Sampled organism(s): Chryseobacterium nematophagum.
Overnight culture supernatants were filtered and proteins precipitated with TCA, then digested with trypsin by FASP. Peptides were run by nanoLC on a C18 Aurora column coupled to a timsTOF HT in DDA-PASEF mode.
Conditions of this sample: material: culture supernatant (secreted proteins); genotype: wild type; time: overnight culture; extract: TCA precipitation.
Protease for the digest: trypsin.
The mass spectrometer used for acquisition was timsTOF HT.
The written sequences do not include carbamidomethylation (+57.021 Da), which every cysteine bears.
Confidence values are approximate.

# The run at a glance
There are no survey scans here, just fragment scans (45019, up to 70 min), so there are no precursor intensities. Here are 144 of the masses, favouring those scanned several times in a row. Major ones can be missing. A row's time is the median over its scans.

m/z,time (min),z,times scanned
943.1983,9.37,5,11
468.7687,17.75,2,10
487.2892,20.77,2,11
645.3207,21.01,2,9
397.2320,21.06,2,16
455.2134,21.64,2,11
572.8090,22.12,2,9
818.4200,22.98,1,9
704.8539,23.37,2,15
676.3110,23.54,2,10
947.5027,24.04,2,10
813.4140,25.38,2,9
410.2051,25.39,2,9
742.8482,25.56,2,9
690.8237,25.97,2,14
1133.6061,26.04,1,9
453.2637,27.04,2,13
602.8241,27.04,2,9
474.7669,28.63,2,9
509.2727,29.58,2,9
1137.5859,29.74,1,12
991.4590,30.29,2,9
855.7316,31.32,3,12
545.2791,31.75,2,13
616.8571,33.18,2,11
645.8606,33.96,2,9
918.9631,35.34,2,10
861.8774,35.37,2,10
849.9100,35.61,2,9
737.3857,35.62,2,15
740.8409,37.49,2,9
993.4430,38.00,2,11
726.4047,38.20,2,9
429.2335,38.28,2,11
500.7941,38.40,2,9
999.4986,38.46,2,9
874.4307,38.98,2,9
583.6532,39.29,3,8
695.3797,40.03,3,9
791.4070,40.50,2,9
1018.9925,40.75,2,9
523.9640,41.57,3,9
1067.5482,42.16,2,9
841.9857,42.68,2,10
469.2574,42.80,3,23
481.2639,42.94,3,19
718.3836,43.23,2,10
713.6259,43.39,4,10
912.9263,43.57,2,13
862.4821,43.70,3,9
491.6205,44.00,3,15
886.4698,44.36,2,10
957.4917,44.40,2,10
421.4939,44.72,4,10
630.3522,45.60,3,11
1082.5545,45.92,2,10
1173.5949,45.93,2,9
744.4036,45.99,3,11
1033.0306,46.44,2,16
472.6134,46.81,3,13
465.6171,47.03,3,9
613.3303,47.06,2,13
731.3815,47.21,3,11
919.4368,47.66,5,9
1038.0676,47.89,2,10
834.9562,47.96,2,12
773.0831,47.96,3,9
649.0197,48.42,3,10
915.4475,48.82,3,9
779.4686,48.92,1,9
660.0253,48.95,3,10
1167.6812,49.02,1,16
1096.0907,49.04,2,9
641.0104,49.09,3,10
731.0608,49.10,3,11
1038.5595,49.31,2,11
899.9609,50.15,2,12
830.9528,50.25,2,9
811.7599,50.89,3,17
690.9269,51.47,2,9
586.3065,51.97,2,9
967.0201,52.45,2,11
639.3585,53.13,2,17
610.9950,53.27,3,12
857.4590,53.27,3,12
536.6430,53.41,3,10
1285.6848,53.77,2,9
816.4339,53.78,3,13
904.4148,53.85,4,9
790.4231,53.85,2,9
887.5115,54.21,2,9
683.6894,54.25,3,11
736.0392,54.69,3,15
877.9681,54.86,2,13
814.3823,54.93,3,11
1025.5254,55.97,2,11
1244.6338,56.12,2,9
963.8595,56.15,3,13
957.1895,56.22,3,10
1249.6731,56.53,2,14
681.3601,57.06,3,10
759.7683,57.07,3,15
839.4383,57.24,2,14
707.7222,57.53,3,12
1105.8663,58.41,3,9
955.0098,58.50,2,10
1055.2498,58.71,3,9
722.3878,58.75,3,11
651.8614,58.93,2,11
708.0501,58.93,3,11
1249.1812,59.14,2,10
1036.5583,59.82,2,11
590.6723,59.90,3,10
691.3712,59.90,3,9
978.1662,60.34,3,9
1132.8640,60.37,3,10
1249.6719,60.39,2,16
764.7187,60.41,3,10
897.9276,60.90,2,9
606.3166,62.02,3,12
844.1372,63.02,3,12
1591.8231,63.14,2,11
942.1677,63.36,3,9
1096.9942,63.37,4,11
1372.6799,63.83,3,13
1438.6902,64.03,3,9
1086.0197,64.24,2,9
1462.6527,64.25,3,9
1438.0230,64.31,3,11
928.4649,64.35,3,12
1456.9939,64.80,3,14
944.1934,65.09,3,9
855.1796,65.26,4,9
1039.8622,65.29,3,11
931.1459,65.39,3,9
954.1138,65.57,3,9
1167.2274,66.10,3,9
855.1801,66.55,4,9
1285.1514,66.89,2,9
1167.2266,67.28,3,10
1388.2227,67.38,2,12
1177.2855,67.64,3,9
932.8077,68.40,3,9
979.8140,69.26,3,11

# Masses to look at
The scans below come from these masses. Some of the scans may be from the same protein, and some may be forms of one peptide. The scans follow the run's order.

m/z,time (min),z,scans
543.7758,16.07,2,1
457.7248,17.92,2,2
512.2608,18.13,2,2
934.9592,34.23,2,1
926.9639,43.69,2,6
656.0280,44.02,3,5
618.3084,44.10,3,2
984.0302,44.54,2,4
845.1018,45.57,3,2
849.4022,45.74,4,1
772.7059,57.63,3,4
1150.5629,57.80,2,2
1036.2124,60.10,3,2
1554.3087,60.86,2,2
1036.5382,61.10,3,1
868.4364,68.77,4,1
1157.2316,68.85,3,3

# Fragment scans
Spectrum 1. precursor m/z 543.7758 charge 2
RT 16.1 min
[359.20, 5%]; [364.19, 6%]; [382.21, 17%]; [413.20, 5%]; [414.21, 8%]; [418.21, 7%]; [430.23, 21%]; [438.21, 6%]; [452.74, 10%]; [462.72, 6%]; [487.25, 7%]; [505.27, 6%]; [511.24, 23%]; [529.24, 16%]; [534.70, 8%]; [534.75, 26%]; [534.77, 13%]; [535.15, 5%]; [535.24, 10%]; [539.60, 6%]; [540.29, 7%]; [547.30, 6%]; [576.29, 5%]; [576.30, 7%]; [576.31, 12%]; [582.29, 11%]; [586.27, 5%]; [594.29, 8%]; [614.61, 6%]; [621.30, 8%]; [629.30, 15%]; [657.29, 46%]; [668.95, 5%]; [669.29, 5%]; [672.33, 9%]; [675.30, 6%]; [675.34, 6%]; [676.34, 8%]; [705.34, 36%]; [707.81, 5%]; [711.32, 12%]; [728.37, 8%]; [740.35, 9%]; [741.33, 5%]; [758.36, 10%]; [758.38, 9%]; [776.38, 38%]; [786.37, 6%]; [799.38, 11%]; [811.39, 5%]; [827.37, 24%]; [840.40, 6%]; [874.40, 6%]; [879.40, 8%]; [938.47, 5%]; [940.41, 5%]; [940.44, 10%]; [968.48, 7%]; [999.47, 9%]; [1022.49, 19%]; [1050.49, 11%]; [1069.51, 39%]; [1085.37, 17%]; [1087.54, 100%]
Putative IDs: {"[Gln->pyro-Glu]-QAKAEAEQTK": "99%"}
Source protein: Ribosome-recycling factor (frr, A0A3M7TGY0)
Peak identities:
- y4, 505.27
- y5, 576.30
- y6, 705.34
- y7, 776.38
- y8++, 452.74
- b4, 382.21
- b6, 582.29
- b7, 711.32
- b9, 940.44
- y4-H2O, 487.25
- y7-H2O, 758.36
- b4-H2O, 364.19
- precursor-H2O++, 534.77

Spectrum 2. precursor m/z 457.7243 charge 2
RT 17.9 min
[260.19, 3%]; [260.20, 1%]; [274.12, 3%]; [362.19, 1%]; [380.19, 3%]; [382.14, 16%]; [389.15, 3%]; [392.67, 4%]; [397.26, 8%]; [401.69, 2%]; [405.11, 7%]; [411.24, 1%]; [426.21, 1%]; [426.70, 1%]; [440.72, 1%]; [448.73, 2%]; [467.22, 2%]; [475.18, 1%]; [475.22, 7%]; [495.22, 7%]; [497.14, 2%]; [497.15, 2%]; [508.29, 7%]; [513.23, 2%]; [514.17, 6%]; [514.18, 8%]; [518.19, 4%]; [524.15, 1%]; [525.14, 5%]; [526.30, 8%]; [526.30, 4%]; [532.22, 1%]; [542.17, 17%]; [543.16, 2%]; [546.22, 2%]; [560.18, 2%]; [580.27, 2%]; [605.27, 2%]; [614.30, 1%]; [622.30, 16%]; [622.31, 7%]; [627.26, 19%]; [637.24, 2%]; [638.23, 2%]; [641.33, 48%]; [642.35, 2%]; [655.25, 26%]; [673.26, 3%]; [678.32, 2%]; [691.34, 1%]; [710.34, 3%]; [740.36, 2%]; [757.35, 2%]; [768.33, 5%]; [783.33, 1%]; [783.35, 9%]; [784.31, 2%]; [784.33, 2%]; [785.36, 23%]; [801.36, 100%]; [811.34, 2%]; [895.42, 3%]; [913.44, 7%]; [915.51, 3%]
Putative IDs: {"LCDEHLK": "99%"}
Source protein: Ribosome-recycling factor (frr, A0A3M7TGY0)
Peak identities:
- y2, 260.20
- y3, 397.26
- y4, 526.30
- y5, 641.33
- y6, 801.36
- b2, 274.12
- b3, 389.15
- b4, 518.19
- b5, 655.25
- b6, 768.33
- y4-H2O, 508.29
- y6-H2O, 783.35
- y6-NH3, 784.33
- y6-NH3++, 392.67
- b5-H2O, 637.24
- a5, 627.26
- EHL internal, 380.19
- DEH internal, 382.14
- CDE internal, 405.11
- DEHL internal, 495.22
- CDEH internal, 542.17

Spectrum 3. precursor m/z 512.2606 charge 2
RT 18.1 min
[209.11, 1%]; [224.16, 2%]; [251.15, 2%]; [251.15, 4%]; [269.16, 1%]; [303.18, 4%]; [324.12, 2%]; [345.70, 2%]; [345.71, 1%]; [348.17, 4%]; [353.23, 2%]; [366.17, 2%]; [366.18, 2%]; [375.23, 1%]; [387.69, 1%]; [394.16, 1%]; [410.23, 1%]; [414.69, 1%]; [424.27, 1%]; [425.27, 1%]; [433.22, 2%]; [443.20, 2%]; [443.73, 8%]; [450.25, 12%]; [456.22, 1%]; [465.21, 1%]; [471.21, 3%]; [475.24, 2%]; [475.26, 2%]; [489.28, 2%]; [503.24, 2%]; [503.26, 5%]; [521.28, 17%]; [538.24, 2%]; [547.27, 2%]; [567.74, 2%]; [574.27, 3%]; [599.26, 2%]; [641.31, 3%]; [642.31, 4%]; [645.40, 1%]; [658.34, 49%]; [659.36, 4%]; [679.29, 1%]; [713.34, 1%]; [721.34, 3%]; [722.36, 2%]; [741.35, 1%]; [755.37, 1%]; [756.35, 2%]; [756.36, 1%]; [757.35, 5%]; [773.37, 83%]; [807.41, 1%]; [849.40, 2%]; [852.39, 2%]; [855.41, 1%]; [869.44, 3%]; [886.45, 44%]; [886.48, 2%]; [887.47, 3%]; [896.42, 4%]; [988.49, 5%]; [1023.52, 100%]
Putative IDs: {"HLDHAFQR": "99%"}
Source protein: Ribosome-recycling factor (frr, A0A3M7TGY0)
Peak identities:
- y2, 303.18
- y3, 450.25
- y4, 521.28
- y5, 658.34
- y6, 773.37
- y7, 886.45
- y7++, 443.73
- b2, 251.15
- b3, 366.18
- b4, 503.24
- b5, 574.27
- b6, 721.34
- b7, 849.40
- y3-NH3, 433.22
- y5-NH3, 641.31
- y6-H2O, 755.37
- y6-NH3, 756.35
- y7-NH3, 869.44
- b3-H2O, 348.17
- a4, 475.24
- precursor-H2O++, 503.26
- precursor, 1023.52

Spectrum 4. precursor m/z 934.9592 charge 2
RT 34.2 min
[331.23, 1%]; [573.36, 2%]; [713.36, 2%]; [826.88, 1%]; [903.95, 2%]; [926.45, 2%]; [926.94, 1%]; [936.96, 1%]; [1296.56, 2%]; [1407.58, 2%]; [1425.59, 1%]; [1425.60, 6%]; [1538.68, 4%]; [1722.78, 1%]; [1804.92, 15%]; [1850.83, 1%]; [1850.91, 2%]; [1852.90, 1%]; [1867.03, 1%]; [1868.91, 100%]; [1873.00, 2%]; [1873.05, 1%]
Putative IDs: {"TLNDM[Oxidation]RQEYEQ[Deamidated]LIAK": "90%"}
Source protein: Keratin, type I cytoskeletal 9 (KRT9, P35527, Homo sapiens) (or a close relative), a common contaminant
Peak identities:
- y3, 331.23
- y5, 573.36
- y11++, 713.36
- b10, 1296.56
- b11, 1425.59
- b12, 1538.68
- b14, 1722.78
- b11-H2O, 1407.58
- precursor-NH3++, 926.45
- precursor, 1868.91

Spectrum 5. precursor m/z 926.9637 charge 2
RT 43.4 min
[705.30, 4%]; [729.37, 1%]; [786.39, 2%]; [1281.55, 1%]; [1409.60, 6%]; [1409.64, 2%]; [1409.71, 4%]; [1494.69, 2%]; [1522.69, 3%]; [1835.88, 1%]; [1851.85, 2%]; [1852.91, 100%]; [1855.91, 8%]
Putative IDs: {"TLNDMRQ[Deamidated]EYEQLIAK": "75%", "TLNDMRQEYEQ[Deamidated]LIAK": "10%"}
Same sequence; the site is what is uncertain.
Source protein: Keratin, type I cytoskeletal 9 (KRT9, P35527, Homo sapiens) (or a close relative), a common contaminant, if the peptide is right
Peak identities for the leading candidate:
- y11, 1409.71
- b10, 1281.55
- b11, 1409.60
- b11++, 705.30
- b12, 1522.69
- a12, 1494.69
- precursor, 1852.91

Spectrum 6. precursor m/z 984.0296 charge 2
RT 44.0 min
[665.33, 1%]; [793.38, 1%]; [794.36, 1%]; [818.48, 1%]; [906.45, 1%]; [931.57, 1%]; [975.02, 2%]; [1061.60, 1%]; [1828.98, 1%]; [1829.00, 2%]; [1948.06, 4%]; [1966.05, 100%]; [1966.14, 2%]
Putative IDs: {"HGVQELEIELQSQLSKK with an M+1 precursor": "50%", "HGVQ[Deamidated]ELEIELQSQLSKK": "30%"}
The extra dalton could be deamidation or an isotope peak.
Source protein: Keratin, type I cytoskeletal 9 (KRT9, P35527, Homo sapiens) (or a close relative), a common contaminant, if the peptide is right
Peak identities for the leading candidate:
- y7, 818.48
- y8, 931.57
- y16, 1829.00
- b7, 793.38
- precursor-NH3++, 975.02
- precursor, 1966.05

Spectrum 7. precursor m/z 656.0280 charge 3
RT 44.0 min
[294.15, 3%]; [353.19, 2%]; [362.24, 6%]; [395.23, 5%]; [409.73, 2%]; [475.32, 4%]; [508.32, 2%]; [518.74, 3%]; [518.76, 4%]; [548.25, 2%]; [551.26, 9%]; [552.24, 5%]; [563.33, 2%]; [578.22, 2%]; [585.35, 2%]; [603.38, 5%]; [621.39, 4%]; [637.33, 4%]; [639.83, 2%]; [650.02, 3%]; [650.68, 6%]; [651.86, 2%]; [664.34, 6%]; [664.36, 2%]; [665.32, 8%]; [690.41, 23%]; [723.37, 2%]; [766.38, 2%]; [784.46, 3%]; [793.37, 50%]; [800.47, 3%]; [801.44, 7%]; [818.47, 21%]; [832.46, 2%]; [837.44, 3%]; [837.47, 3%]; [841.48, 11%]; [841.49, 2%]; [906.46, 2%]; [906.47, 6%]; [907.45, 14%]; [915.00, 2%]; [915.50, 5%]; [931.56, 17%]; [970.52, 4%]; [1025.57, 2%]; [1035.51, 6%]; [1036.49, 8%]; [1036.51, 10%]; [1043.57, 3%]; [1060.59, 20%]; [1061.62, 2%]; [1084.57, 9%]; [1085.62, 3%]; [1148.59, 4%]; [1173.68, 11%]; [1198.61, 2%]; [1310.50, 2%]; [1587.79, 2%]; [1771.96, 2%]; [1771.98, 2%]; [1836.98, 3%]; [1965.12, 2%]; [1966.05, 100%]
Putative IDs: {"HGVQELEIELQSQLSKK": "99%"}
Source protein: Keratin, type I cytoskeletal 9 (KRT9, P35527, Homo sapiens) (or a close relative), a common contaminant
Peak identities:
- y3, 362.24
- y4, 475.32
- y5, 603.38
- y6, 690.41
- y7, 818.47
- y7++, 409.73
- y8, 931.56
- y9, 1060.59
- y10, 1173.68
- y11++, 651.86
- y15, 1771.98
- y16++, 915.00
- b3, 294.15
- b5, 551.26
- b6, 664.34
- b7, 793.37
- b8, 906.47
- b9, 1035.51
- b10, 1148.59
- y7-H2O, 800.47
- y7-NH3, 801.44
- y9-NH3, 1043.57
- b14-NH3, 1587.79
- precursor-H2O+++, 650.02
- precursor, 1966.05
Looks chimeric with: LNNEGYLIFTK/2 at m/z 656.35, with y3 395.23, y5 621.39, y6 784.46, y7 841.48, y8 970.52, y9 1084.57, y10 1198.61

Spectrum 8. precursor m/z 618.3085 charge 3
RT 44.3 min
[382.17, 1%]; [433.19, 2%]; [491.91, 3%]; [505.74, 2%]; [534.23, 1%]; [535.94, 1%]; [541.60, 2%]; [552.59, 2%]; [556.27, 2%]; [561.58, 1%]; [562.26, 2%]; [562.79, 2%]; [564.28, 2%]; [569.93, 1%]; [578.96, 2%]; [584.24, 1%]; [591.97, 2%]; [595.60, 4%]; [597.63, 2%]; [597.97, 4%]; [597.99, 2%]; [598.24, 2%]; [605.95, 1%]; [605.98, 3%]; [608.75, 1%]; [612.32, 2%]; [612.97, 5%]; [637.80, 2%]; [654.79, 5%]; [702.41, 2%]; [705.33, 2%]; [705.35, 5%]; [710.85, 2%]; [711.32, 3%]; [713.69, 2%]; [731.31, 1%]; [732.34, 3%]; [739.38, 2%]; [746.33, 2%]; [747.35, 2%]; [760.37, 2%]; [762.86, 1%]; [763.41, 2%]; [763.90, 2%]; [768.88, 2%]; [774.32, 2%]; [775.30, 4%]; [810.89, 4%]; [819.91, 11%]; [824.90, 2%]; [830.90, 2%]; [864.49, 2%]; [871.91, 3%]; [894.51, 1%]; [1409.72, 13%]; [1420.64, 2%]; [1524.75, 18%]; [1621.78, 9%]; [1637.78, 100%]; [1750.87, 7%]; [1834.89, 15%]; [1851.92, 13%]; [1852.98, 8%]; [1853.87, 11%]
Putative IDs: no peptide assigned

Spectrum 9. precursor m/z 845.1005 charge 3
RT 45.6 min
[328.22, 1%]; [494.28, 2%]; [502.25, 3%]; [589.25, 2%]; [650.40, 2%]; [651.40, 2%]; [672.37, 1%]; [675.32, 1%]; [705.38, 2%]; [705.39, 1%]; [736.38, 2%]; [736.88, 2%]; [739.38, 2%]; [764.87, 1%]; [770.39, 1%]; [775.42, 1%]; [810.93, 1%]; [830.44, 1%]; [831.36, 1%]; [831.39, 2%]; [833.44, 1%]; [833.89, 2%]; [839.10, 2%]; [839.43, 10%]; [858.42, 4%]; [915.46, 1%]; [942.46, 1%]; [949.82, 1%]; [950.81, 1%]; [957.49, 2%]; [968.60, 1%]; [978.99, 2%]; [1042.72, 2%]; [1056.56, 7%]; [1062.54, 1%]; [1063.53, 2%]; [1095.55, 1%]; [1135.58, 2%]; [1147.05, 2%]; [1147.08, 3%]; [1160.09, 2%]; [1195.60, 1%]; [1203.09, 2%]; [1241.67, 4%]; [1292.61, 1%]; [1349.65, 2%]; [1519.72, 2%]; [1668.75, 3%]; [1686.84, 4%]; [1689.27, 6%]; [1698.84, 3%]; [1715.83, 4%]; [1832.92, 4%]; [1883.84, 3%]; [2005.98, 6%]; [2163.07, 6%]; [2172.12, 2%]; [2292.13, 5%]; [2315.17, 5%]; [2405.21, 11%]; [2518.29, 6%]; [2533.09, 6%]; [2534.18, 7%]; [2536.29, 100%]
Putative IDs: {"KLEGVSEDVVKGTEEDIQTLTDK": "99%"}
Source protein: Ribosome-recycling factor (frr, A0A3M7TGY0)
Peak identities:
- y6, 705.38
- y9, 1062.54
- y11, 1292.61
- y12, 1349.65
- y12++, 675.32
- y13++, 739.38
- y20, 2163.07
- y21, 2292.13
- y22, 2405.21
- y22++, 1203.09
- b8, 858.42
- b9, 957.49
- b10, 1056.56
- b12, 1241.67
- b14++, 736.38
- b16, 1715.83
- b18++, 978.99
- y8-H2O, 915.46
- b16-NH3, 1698.84
- precursor-H2O+++, 839.10
- precursor-NH3+++, 839.43
- b14++ 13C, 736.88

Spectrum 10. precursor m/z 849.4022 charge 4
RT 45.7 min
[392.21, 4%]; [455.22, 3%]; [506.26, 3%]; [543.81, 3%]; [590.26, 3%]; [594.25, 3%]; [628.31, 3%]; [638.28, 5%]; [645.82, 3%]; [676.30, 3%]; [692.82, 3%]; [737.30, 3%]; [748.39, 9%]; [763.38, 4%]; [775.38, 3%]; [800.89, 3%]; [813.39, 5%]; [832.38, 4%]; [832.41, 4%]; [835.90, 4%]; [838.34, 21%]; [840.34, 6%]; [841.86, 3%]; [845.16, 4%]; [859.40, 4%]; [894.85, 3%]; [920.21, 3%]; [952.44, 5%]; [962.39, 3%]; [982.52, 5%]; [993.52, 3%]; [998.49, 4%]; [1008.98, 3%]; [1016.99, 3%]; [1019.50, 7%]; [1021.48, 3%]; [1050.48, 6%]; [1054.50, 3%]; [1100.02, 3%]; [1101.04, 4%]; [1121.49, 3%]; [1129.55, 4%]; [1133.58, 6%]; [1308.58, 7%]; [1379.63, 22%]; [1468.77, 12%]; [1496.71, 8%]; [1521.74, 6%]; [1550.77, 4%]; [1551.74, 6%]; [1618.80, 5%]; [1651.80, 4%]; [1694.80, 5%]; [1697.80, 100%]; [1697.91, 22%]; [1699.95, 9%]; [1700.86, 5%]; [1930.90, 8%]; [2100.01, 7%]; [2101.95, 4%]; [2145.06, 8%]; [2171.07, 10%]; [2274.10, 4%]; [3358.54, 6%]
Putative IDs: not identified

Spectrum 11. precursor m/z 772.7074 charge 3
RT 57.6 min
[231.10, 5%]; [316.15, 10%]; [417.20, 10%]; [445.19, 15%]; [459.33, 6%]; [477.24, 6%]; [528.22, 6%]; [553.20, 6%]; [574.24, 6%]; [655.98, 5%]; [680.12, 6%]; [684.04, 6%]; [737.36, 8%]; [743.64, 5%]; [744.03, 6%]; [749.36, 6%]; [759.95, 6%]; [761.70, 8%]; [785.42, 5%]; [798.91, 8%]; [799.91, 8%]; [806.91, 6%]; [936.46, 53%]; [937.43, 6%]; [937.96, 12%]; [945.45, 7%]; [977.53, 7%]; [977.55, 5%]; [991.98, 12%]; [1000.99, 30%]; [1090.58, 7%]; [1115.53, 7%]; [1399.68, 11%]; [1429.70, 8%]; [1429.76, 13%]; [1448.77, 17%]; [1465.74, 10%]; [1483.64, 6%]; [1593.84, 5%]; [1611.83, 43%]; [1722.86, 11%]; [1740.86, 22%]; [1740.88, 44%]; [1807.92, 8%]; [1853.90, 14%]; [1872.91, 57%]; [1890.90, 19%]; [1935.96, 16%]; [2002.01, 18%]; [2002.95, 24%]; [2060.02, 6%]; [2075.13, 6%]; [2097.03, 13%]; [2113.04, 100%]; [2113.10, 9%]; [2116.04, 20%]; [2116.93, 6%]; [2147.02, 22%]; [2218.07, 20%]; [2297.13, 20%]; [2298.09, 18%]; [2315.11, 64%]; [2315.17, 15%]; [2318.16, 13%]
Putative IDs: {"SDLEMQ[Deamidated]YETLQEELM[Oxidation]ALKK": "80%", "SDLEMQYETLQ[Deamidated]EELM[Oxidation]ALKK": "10%"}
Same sequence; the site is what is uncertain.
Source protein: Keratin, type I cytoskeletal 9 (KRT9, P35527, Homo sapiens) (or a close relative), a common contaminant
Peak identities for the leading candidate:
- y4, 459.33
- y8, 977.53
- y12, 1448.77
- y13, 1611.83
- y14, 1740.88
- y15++, 936.46
- y16++, 1000.99
- b3, 316.15
- b4, 445.19
- y13-H2O, 1593.84
- y14-H2O, 1722.86
- y15-CH4SO, 1807.92
- y15-H2O, 1853.90
- y16-H2O++, 991.98
- y17-NH3, 2097.03
- a4, 417.20

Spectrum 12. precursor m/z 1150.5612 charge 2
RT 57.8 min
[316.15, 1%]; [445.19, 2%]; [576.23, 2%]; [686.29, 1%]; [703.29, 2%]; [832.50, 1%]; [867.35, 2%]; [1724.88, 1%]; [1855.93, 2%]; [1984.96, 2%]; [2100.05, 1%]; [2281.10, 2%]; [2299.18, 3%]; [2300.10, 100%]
Putative IDs: {"SDLEMQYETLQ[Deamidated]EELMALKK": "80%"}
Source protein: Keratin, type I cytoskeletal 9 (KRT9, P35527, Homo sapiens) (or a close relative), a common contaminant, if the peptide is right
Peak identities:
- y7, 832.50
- y14, 1724.88
- y15, 1855.93
- y16, 1984.96
- b3, 316.15
- b4, 445.19
- b5, 576.23
- b7, 867.35
- b6-H2O, 686.29
- precursor, 2300.10

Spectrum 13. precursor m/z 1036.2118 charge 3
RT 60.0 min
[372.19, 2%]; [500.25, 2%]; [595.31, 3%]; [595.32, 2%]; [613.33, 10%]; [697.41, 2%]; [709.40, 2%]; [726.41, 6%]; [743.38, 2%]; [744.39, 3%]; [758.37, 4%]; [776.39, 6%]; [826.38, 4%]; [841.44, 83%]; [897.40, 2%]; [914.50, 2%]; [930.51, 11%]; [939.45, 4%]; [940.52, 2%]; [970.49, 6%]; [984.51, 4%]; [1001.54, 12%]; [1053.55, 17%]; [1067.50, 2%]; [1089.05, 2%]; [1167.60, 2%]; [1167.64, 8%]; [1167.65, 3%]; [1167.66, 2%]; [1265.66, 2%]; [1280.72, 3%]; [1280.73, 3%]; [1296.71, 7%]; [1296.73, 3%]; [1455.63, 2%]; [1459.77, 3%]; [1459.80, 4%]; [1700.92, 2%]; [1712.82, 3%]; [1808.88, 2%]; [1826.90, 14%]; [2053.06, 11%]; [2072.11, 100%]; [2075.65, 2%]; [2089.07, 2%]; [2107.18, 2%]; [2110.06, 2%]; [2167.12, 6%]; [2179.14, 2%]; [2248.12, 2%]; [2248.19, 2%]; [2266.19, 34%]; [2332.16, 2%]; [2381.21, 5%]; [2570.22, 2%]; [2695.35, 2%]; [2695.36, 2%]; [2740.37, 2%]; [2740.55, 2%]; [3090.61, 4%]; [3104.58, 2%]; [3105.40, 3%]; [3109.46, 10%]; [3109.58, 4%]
Putative IDs: {"AIINSNLGFAPSNNGENIILNVPPLTEER": "90%"}
Source protein: Ribosome-recycling factor (frr, A0A3M7TGY0)
Peak identities:
- y6, 744.39
- y7, 841.44
- y8, 940.52
- y10, 1167.64
- y11, 1280.72
- y12++, 697.41
- y19++, 1053.55
- y20++, 1089.05
- y22, 2381.21
- y25, 2695.36
- b6, 613.33
- b7, 726.41
- b9, 930.51
- b10, 1001.54
- b18, 1826.90
- b20, 2053.06
- b21, 2167.12
- b22, 2266.19
- y19-NH3, 2089.07
- b6-H2O, 595.32
- b7-NH3, 709.40
- b10-NH3, 984.51
- b12-H2O, 1167.60
- b18-H2O, 1808.88
- b22-H2O, 2248.19

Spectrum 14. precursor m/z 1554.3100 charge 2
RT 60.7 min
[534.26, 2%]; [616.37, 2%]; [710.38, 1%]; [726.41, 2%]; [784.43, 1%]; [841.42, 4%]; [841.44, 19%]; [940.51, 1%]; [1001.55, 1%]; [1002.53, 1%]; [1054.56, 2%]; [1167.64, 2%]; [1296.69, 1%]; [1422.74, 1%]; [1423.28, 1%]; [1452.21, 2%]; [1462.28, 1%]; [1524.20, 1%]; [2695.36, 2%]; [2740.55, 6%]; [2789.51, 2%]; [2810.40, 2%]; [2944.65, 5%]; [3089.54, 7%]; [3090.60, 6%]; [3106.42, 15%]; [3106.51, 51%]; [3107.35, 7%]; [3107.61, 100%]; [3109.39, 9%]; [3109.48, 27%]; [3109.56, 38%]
Compared with scan 13, this peptide measures about 0.99 Da heavier. Recurring here: that scan's y7, y8, y10 and y25. Shifted by that mass: that scan's b10 to 1002.53.
Putative IDs: {"AIIN[Deamidated]SNLGFAPSNNGENIILNVPPLTEER": "50%", "AIINSN[Deamidated]LGFAPSNNGENIILNVPPLTEER": "15%", "AIINSNLGFAPSNN[Deamidated]GENIILNVPPLTEER": "10%"}
Same sequence; the site is what is uncertain.
Source protein: Ribosome-recycling factor (frr, A0A3M7TGY0), if the peptide is right
Peak identities for the leading candidate:
- y4, 534.26
- y7, 841.44
- y8, 940.51
- y9, 1054.56
- y10, 1167.64
- y25, 2695.36
- y26, 2810.40
- b8, 784.43
- b10, 1002.53
- b7-NH3, 710.38
- precursor, 3107.61

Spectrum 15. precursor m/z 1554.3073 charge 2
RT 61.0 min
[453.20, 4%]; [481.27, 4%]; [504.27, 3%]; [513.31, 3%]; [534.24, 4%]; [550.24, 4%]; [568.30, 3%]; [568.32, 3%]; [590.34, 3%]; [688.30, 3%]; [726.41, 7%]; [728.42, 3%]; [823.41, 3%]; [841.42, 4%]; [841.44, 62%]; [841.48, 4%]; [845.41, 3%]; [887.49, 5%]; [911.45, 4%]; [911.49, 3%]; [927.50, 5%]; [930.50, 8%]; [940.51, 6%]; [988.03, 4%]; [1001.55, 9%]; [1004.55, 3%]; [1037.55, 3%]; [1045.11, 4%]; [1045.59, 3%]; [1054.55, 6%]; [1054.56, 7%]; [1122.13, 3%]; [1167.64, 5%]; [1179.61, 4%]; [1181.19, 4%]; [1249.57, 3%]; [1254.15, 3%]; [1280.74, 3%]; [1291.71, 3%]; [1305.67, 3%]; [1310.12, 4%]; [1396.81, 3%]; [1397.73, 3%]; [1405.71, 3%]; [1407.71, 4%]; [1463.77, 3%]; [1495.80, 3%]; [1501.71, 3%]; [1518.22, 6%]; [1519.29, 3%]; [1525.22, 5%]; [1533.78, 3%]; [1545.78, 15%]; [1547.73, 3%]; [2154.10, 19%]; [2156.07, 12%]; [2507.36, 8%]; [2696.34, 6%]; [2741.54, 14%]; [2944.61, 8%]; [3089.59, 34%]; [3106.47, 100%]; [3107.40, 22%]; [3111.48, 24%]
Against scan 13, this peptide measures about 0.99 Da heavier. Recurring here: scan 13's b7, b9, b10, y7, y8 and y10. Shifted by that mass: scan 13's y25 to 2696.34.
Putative IDs: {"AIINSNLGFAPSNN[Deamidated]GENIILNVPPLTEER": "55%", "AIINSNLGFAPSNNGEN[Deamidated]IILNVPPLTEER": "15%", "AIINSNLGFAPSN[Deamidated]NGENIILNVPPLTEER": "15%"}
Same sequence; the site is what is uncertain.
Source protein: Ribosome-recycling factor (frr, A0A3M7TGY0)
Peak identities for the leading candidate:
- y4, 534.24
- y7, 841.44
- y8, 940.51
- y9, 1054.55
- y10, 1167.64
- y25, 2696.34
- y26++, 1405.71
- b7, 726.41
- b9, 930.50
- b10, 1001.55
- b5-H2O, 481.27
- precursor-NH3++, 1545.78

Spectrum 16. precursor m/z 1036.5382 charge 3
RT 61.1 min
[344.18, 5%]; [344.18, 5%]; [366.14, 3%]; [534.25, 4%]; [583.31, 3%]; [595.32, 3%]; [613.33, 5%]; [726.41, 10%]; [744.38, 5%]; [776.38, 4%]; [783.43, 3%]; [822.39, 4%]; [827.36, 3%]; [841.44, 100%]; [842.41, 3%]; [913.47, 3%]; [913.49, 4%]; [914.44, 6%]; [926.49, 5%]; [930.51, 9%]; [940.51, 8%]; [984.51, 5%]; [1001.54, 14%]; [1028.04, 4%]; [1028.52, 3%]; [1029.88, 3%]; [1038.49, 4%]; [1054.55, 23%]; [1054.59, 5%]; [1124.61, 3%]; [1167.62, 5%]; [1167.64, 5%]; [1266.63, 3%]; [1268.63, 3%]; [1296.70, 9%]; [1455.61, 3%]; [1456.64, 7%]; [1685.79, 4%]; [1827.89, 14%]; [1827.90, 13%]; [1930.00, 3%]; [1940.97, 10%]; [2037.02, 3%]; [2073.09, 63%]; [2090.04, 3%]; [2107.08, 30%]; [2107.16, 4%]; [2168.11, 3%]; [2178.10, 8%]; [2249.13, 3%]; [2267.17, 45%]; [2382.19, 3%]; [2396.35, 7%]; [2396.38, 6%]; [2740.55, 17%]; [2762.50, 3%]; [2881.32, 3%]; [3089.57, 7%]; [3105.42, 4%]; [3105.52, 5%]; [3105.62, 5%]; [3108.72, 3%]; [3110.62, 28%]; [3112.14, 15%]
Against scan 13, the neutral mass is about 0.98 Da heavier. Shared peaks include that scan's b6, b7, b9, b10, y6, y7, y8 and y10. Shifted by that mass: scan 13's b18 to 1827.89, b21 to 2168.11, b22 to 2267.17, y22 to 2382.19.
Putative IDs: {"AIINSNLGFAPSNN[Deamidated]GENIILNVPPLTEER": "65%", "AIINSNLGFAPSN[Deamidated]NGENIILNVPPLTEER": "10%", "AIINSNLGFAPSNNGEN[Deamidated]IILNVPPLTEER": "10%"}
Same sequence; the site is what is uncertain.
Source protein: Ribosome-recycling factor (frr, A0A3M7TGY0)
Peak identities for the leading candidate:
- y4, 534.25
- y6, 744.38
- y7, 841.44
- y8, 940.51
- y9, 1054.55
- y10, 1167.64
- y19, 2107.08
- y20, 2178.10
- y22, 2382.19
- b6, 613.33
- b7, 726.41
- b8, 783.43
- b9, 930.51
- b10, 1001.54
- b18, 1827.89
- b19, 1940.97
- b21, 2168.11
- b22, 2267.17
- y19-NH3, 2090.04
- b6-H2O, 595.32
- b9-NH3, 913.47
- b10-NH3, 984.51
- b12-H2O, 1167.62
- b20-NH3, 2037.02
- b22-H2O, 2249.13
- LTE internal, 344.18

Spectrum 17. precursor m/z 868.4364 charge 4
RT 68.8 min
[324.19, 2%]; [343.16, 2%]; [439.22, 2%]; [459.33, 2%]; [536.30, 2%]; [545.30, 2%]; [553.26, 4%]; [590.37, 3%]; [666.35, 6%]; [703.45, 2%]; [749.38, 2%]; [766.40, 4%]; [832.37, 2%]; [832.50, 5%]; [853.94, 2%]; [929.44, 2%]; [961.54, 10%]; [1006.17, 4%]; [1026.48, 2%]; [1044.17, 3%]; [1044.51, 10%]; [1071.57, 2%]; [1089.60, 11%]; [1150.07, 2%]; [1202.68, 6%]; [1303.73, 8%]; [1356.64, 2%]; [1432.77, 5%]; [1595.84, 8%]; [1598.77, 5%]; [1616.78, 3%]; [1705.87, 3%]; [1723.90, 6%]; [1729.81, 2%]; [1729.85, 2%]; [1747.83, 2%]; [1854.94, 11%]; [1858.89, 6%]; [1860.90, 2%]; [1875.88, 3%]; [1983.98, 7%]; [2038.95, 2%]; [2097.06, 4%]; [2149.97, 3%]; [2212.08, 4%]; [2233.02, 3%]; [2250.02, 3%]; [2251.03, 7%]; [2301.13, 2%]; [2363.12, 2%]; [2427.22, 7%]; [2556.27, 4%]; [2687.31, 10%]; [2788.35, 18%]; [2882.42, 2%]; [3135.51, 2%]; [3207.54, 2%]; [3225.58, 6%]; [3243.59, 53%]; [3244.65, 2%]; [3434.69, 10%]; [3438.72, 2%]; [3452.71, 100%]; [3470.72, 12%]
Putative IDs: {"QVLDNLTMEKSDLEMQYETLQEELMALKK": "99%"}
Source protein: Keratin, type I cytoskeletal 9 (KRT9, P35527, Homo sapiens) (or a close relative), a common contaminant
Peak identities:
- y4, 459.33
- y5, 590.37
- y6, 703.45
- y7, 832.50
- y8, 961.54
- y9, 1089.60
- y9++, 545.30
- y10, 1202.68
- y11, 1303.73
- y12, 1432.77
- y13, 1595.84
- y14, 1723.90
- y15, 1854.94
- y16, 1983.98
- y17, 2097.06
- y18, 2212.08
- y19++, 1150.07
- y20, 2427.22
- y21, 2556.27
- y22, 2687.31
- y23, 2788.35
- y26+++, 1044.17
- y27, 3243.59
- b9, 1044.51
- b14, 1616.78
- b15, 1747.83
- b16, 1875.88
- b17, 2038.95
- b27++, 1598.77
- y9-H2O++, 536.30
- y14-H2O, 1705.87
- y14-NH3++, 853.94
- y27-H2O, 3225.58
- b3-NH3, 324.19
- b4-NH3, 439.22
- b5-NH3, 553.26
- b6-NH3, 666.35
- b12-H2O, 1356.64
- b15-H2O, 1729.81
- b16-H2O++, 929.44
- b18-H2O, 2149.97
- b19-H2O, 2251.03
- precursor, 3470.72
- LDN internal, 343.16

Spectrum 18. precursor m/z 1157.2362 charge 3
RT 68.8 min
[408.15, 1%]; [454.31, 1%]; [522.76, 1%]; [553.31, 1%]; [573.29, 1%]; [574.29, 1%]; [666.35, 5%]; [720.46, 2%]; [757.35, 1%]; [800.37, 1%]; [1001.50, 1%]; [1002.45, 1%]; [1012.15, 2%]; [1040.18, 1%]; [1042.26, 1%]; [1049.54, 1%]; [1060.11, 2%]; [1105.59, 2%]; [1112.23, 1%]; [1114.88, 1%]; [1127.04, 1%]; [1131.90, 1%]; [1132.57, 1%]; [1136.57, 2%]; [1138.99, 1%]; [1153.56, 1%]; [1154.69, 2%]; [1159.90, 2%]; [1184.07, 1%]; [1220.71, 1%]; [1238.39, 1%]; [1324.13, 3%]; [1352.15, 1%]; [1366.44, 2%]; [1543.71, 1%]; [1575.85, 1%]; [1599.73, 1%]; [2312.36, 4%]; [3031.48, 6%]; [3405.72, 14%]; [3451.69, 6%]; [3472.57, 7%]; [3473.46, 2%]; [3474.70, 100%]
Putative IDs: {"[Gln->pyro-Glu]-QVLDNLTMEKSDLEMQYETLQEELM[Oxidation]ALKK": "55%"}
Source protein: Keratin, type I cytoskeletal 9 (KRT9, P35527, Homo sapiens) (or a close relative), a common contaminant, if the peptide is right
Peak identities:
- y9, 1105.59
- y9++, 553.31
- y22++, 1352.15
- y25, 3031.48
- b6, 666.35
- b14, 1599.73
- b14++, 800.37
- b17-H2O++, 1002.45

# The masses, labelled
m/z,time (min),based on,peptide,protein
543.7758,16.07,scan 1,[Gln->pyro-Glu]-QAKAEAEQTK,frr
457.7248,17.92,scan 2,LCDEHLK,frr
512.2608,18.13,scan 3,HLDHAFQR,frr
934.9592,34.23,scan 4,TLNDM[Oxidation]RQEYEQ[Deamidated]LIAK,"KRT9 of Homo sapiens (or a close relative), a contaminant"
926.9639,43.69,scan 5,TLNDMRQ[Deamidated]EYEQLIAK (uncertain),"KRT9 of Homo sapiens (or a close relative), a contaminant, if the peptide is right"
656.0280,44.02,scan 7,HGVQELEIELQSQLSKK,"KRT9 of Homo sapiens (or a close relative), a contaminant"
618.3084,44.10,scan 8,unknown,-
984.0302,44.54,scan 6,HGVQELEIELQSQLSKK with an M+1 precursor (uncertain),"KRT9 of Homo sapiens (or a close relative), a contaminant, if the peptide is right"
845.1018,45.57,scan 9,KLEGVSEDVVKGTEEDIQTLTDK,frr
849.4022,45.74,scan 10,unknown,-
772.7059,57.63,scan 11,SDLEMQ[Deamidated]YETLQEELM[Oxidation]ALKK (site uncertain),"KRT9 of Homo sapiens (or a close relative), a contaminant"
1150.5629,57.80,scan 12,SDLEMQYETLQ[Deamidated]EELMALKK (uncertain),"KRT9 of Homo sapiens (or a close relative), a contaminant, if the peptide is right"
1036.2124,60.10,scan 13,AIINSNLGFAPSNNGENIILNVPPLTEER,frr
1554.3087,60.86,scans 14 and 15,AIINSNLGFAPSNN[Deamidated]GENIILNVPPLTEER (site uncertain),frr
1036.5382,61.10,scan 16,AIINSNLGFAPSNN[Deamidated]GENIILNVPPLTEER (site uncertain),frr
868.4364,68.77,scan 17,QVLDNLTMEKSDLEMQYETLQEELMALKK,"KRT9 of Homo sapiens (or a close relative), a contaminant"
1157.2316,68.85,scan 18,[Gln->pyro-Glu]-QVLDNLTMEKSDLEMQYETLQEELM[Oxidation]ALKK (uncertain),"KRT9 of Homo sapiens (or a close relative), a contaminant, if the peptide is right"

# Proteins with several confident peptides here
- Scans 1, 2, 3, 9, 13, 15 and 16: 5 peptides of Ribosome-recycling factor (frr, A0A3M7TGY0). These scans cover residues 21-28, 83-111, 118-127, 143-165 and 169-175 of its 184 residues. Scan 14 may belong here too.
- Scans 4, 7, 11 and 17: 4 peptides of Keratin, type I cytoskeletal 9 (KRT9, P35527, Homo sapiens), a common contaminant. These scans cover residues 262-290, 322-336 and 375-391 of its 623 residues. Scans 5, 6, 12 and 18 may belong here too.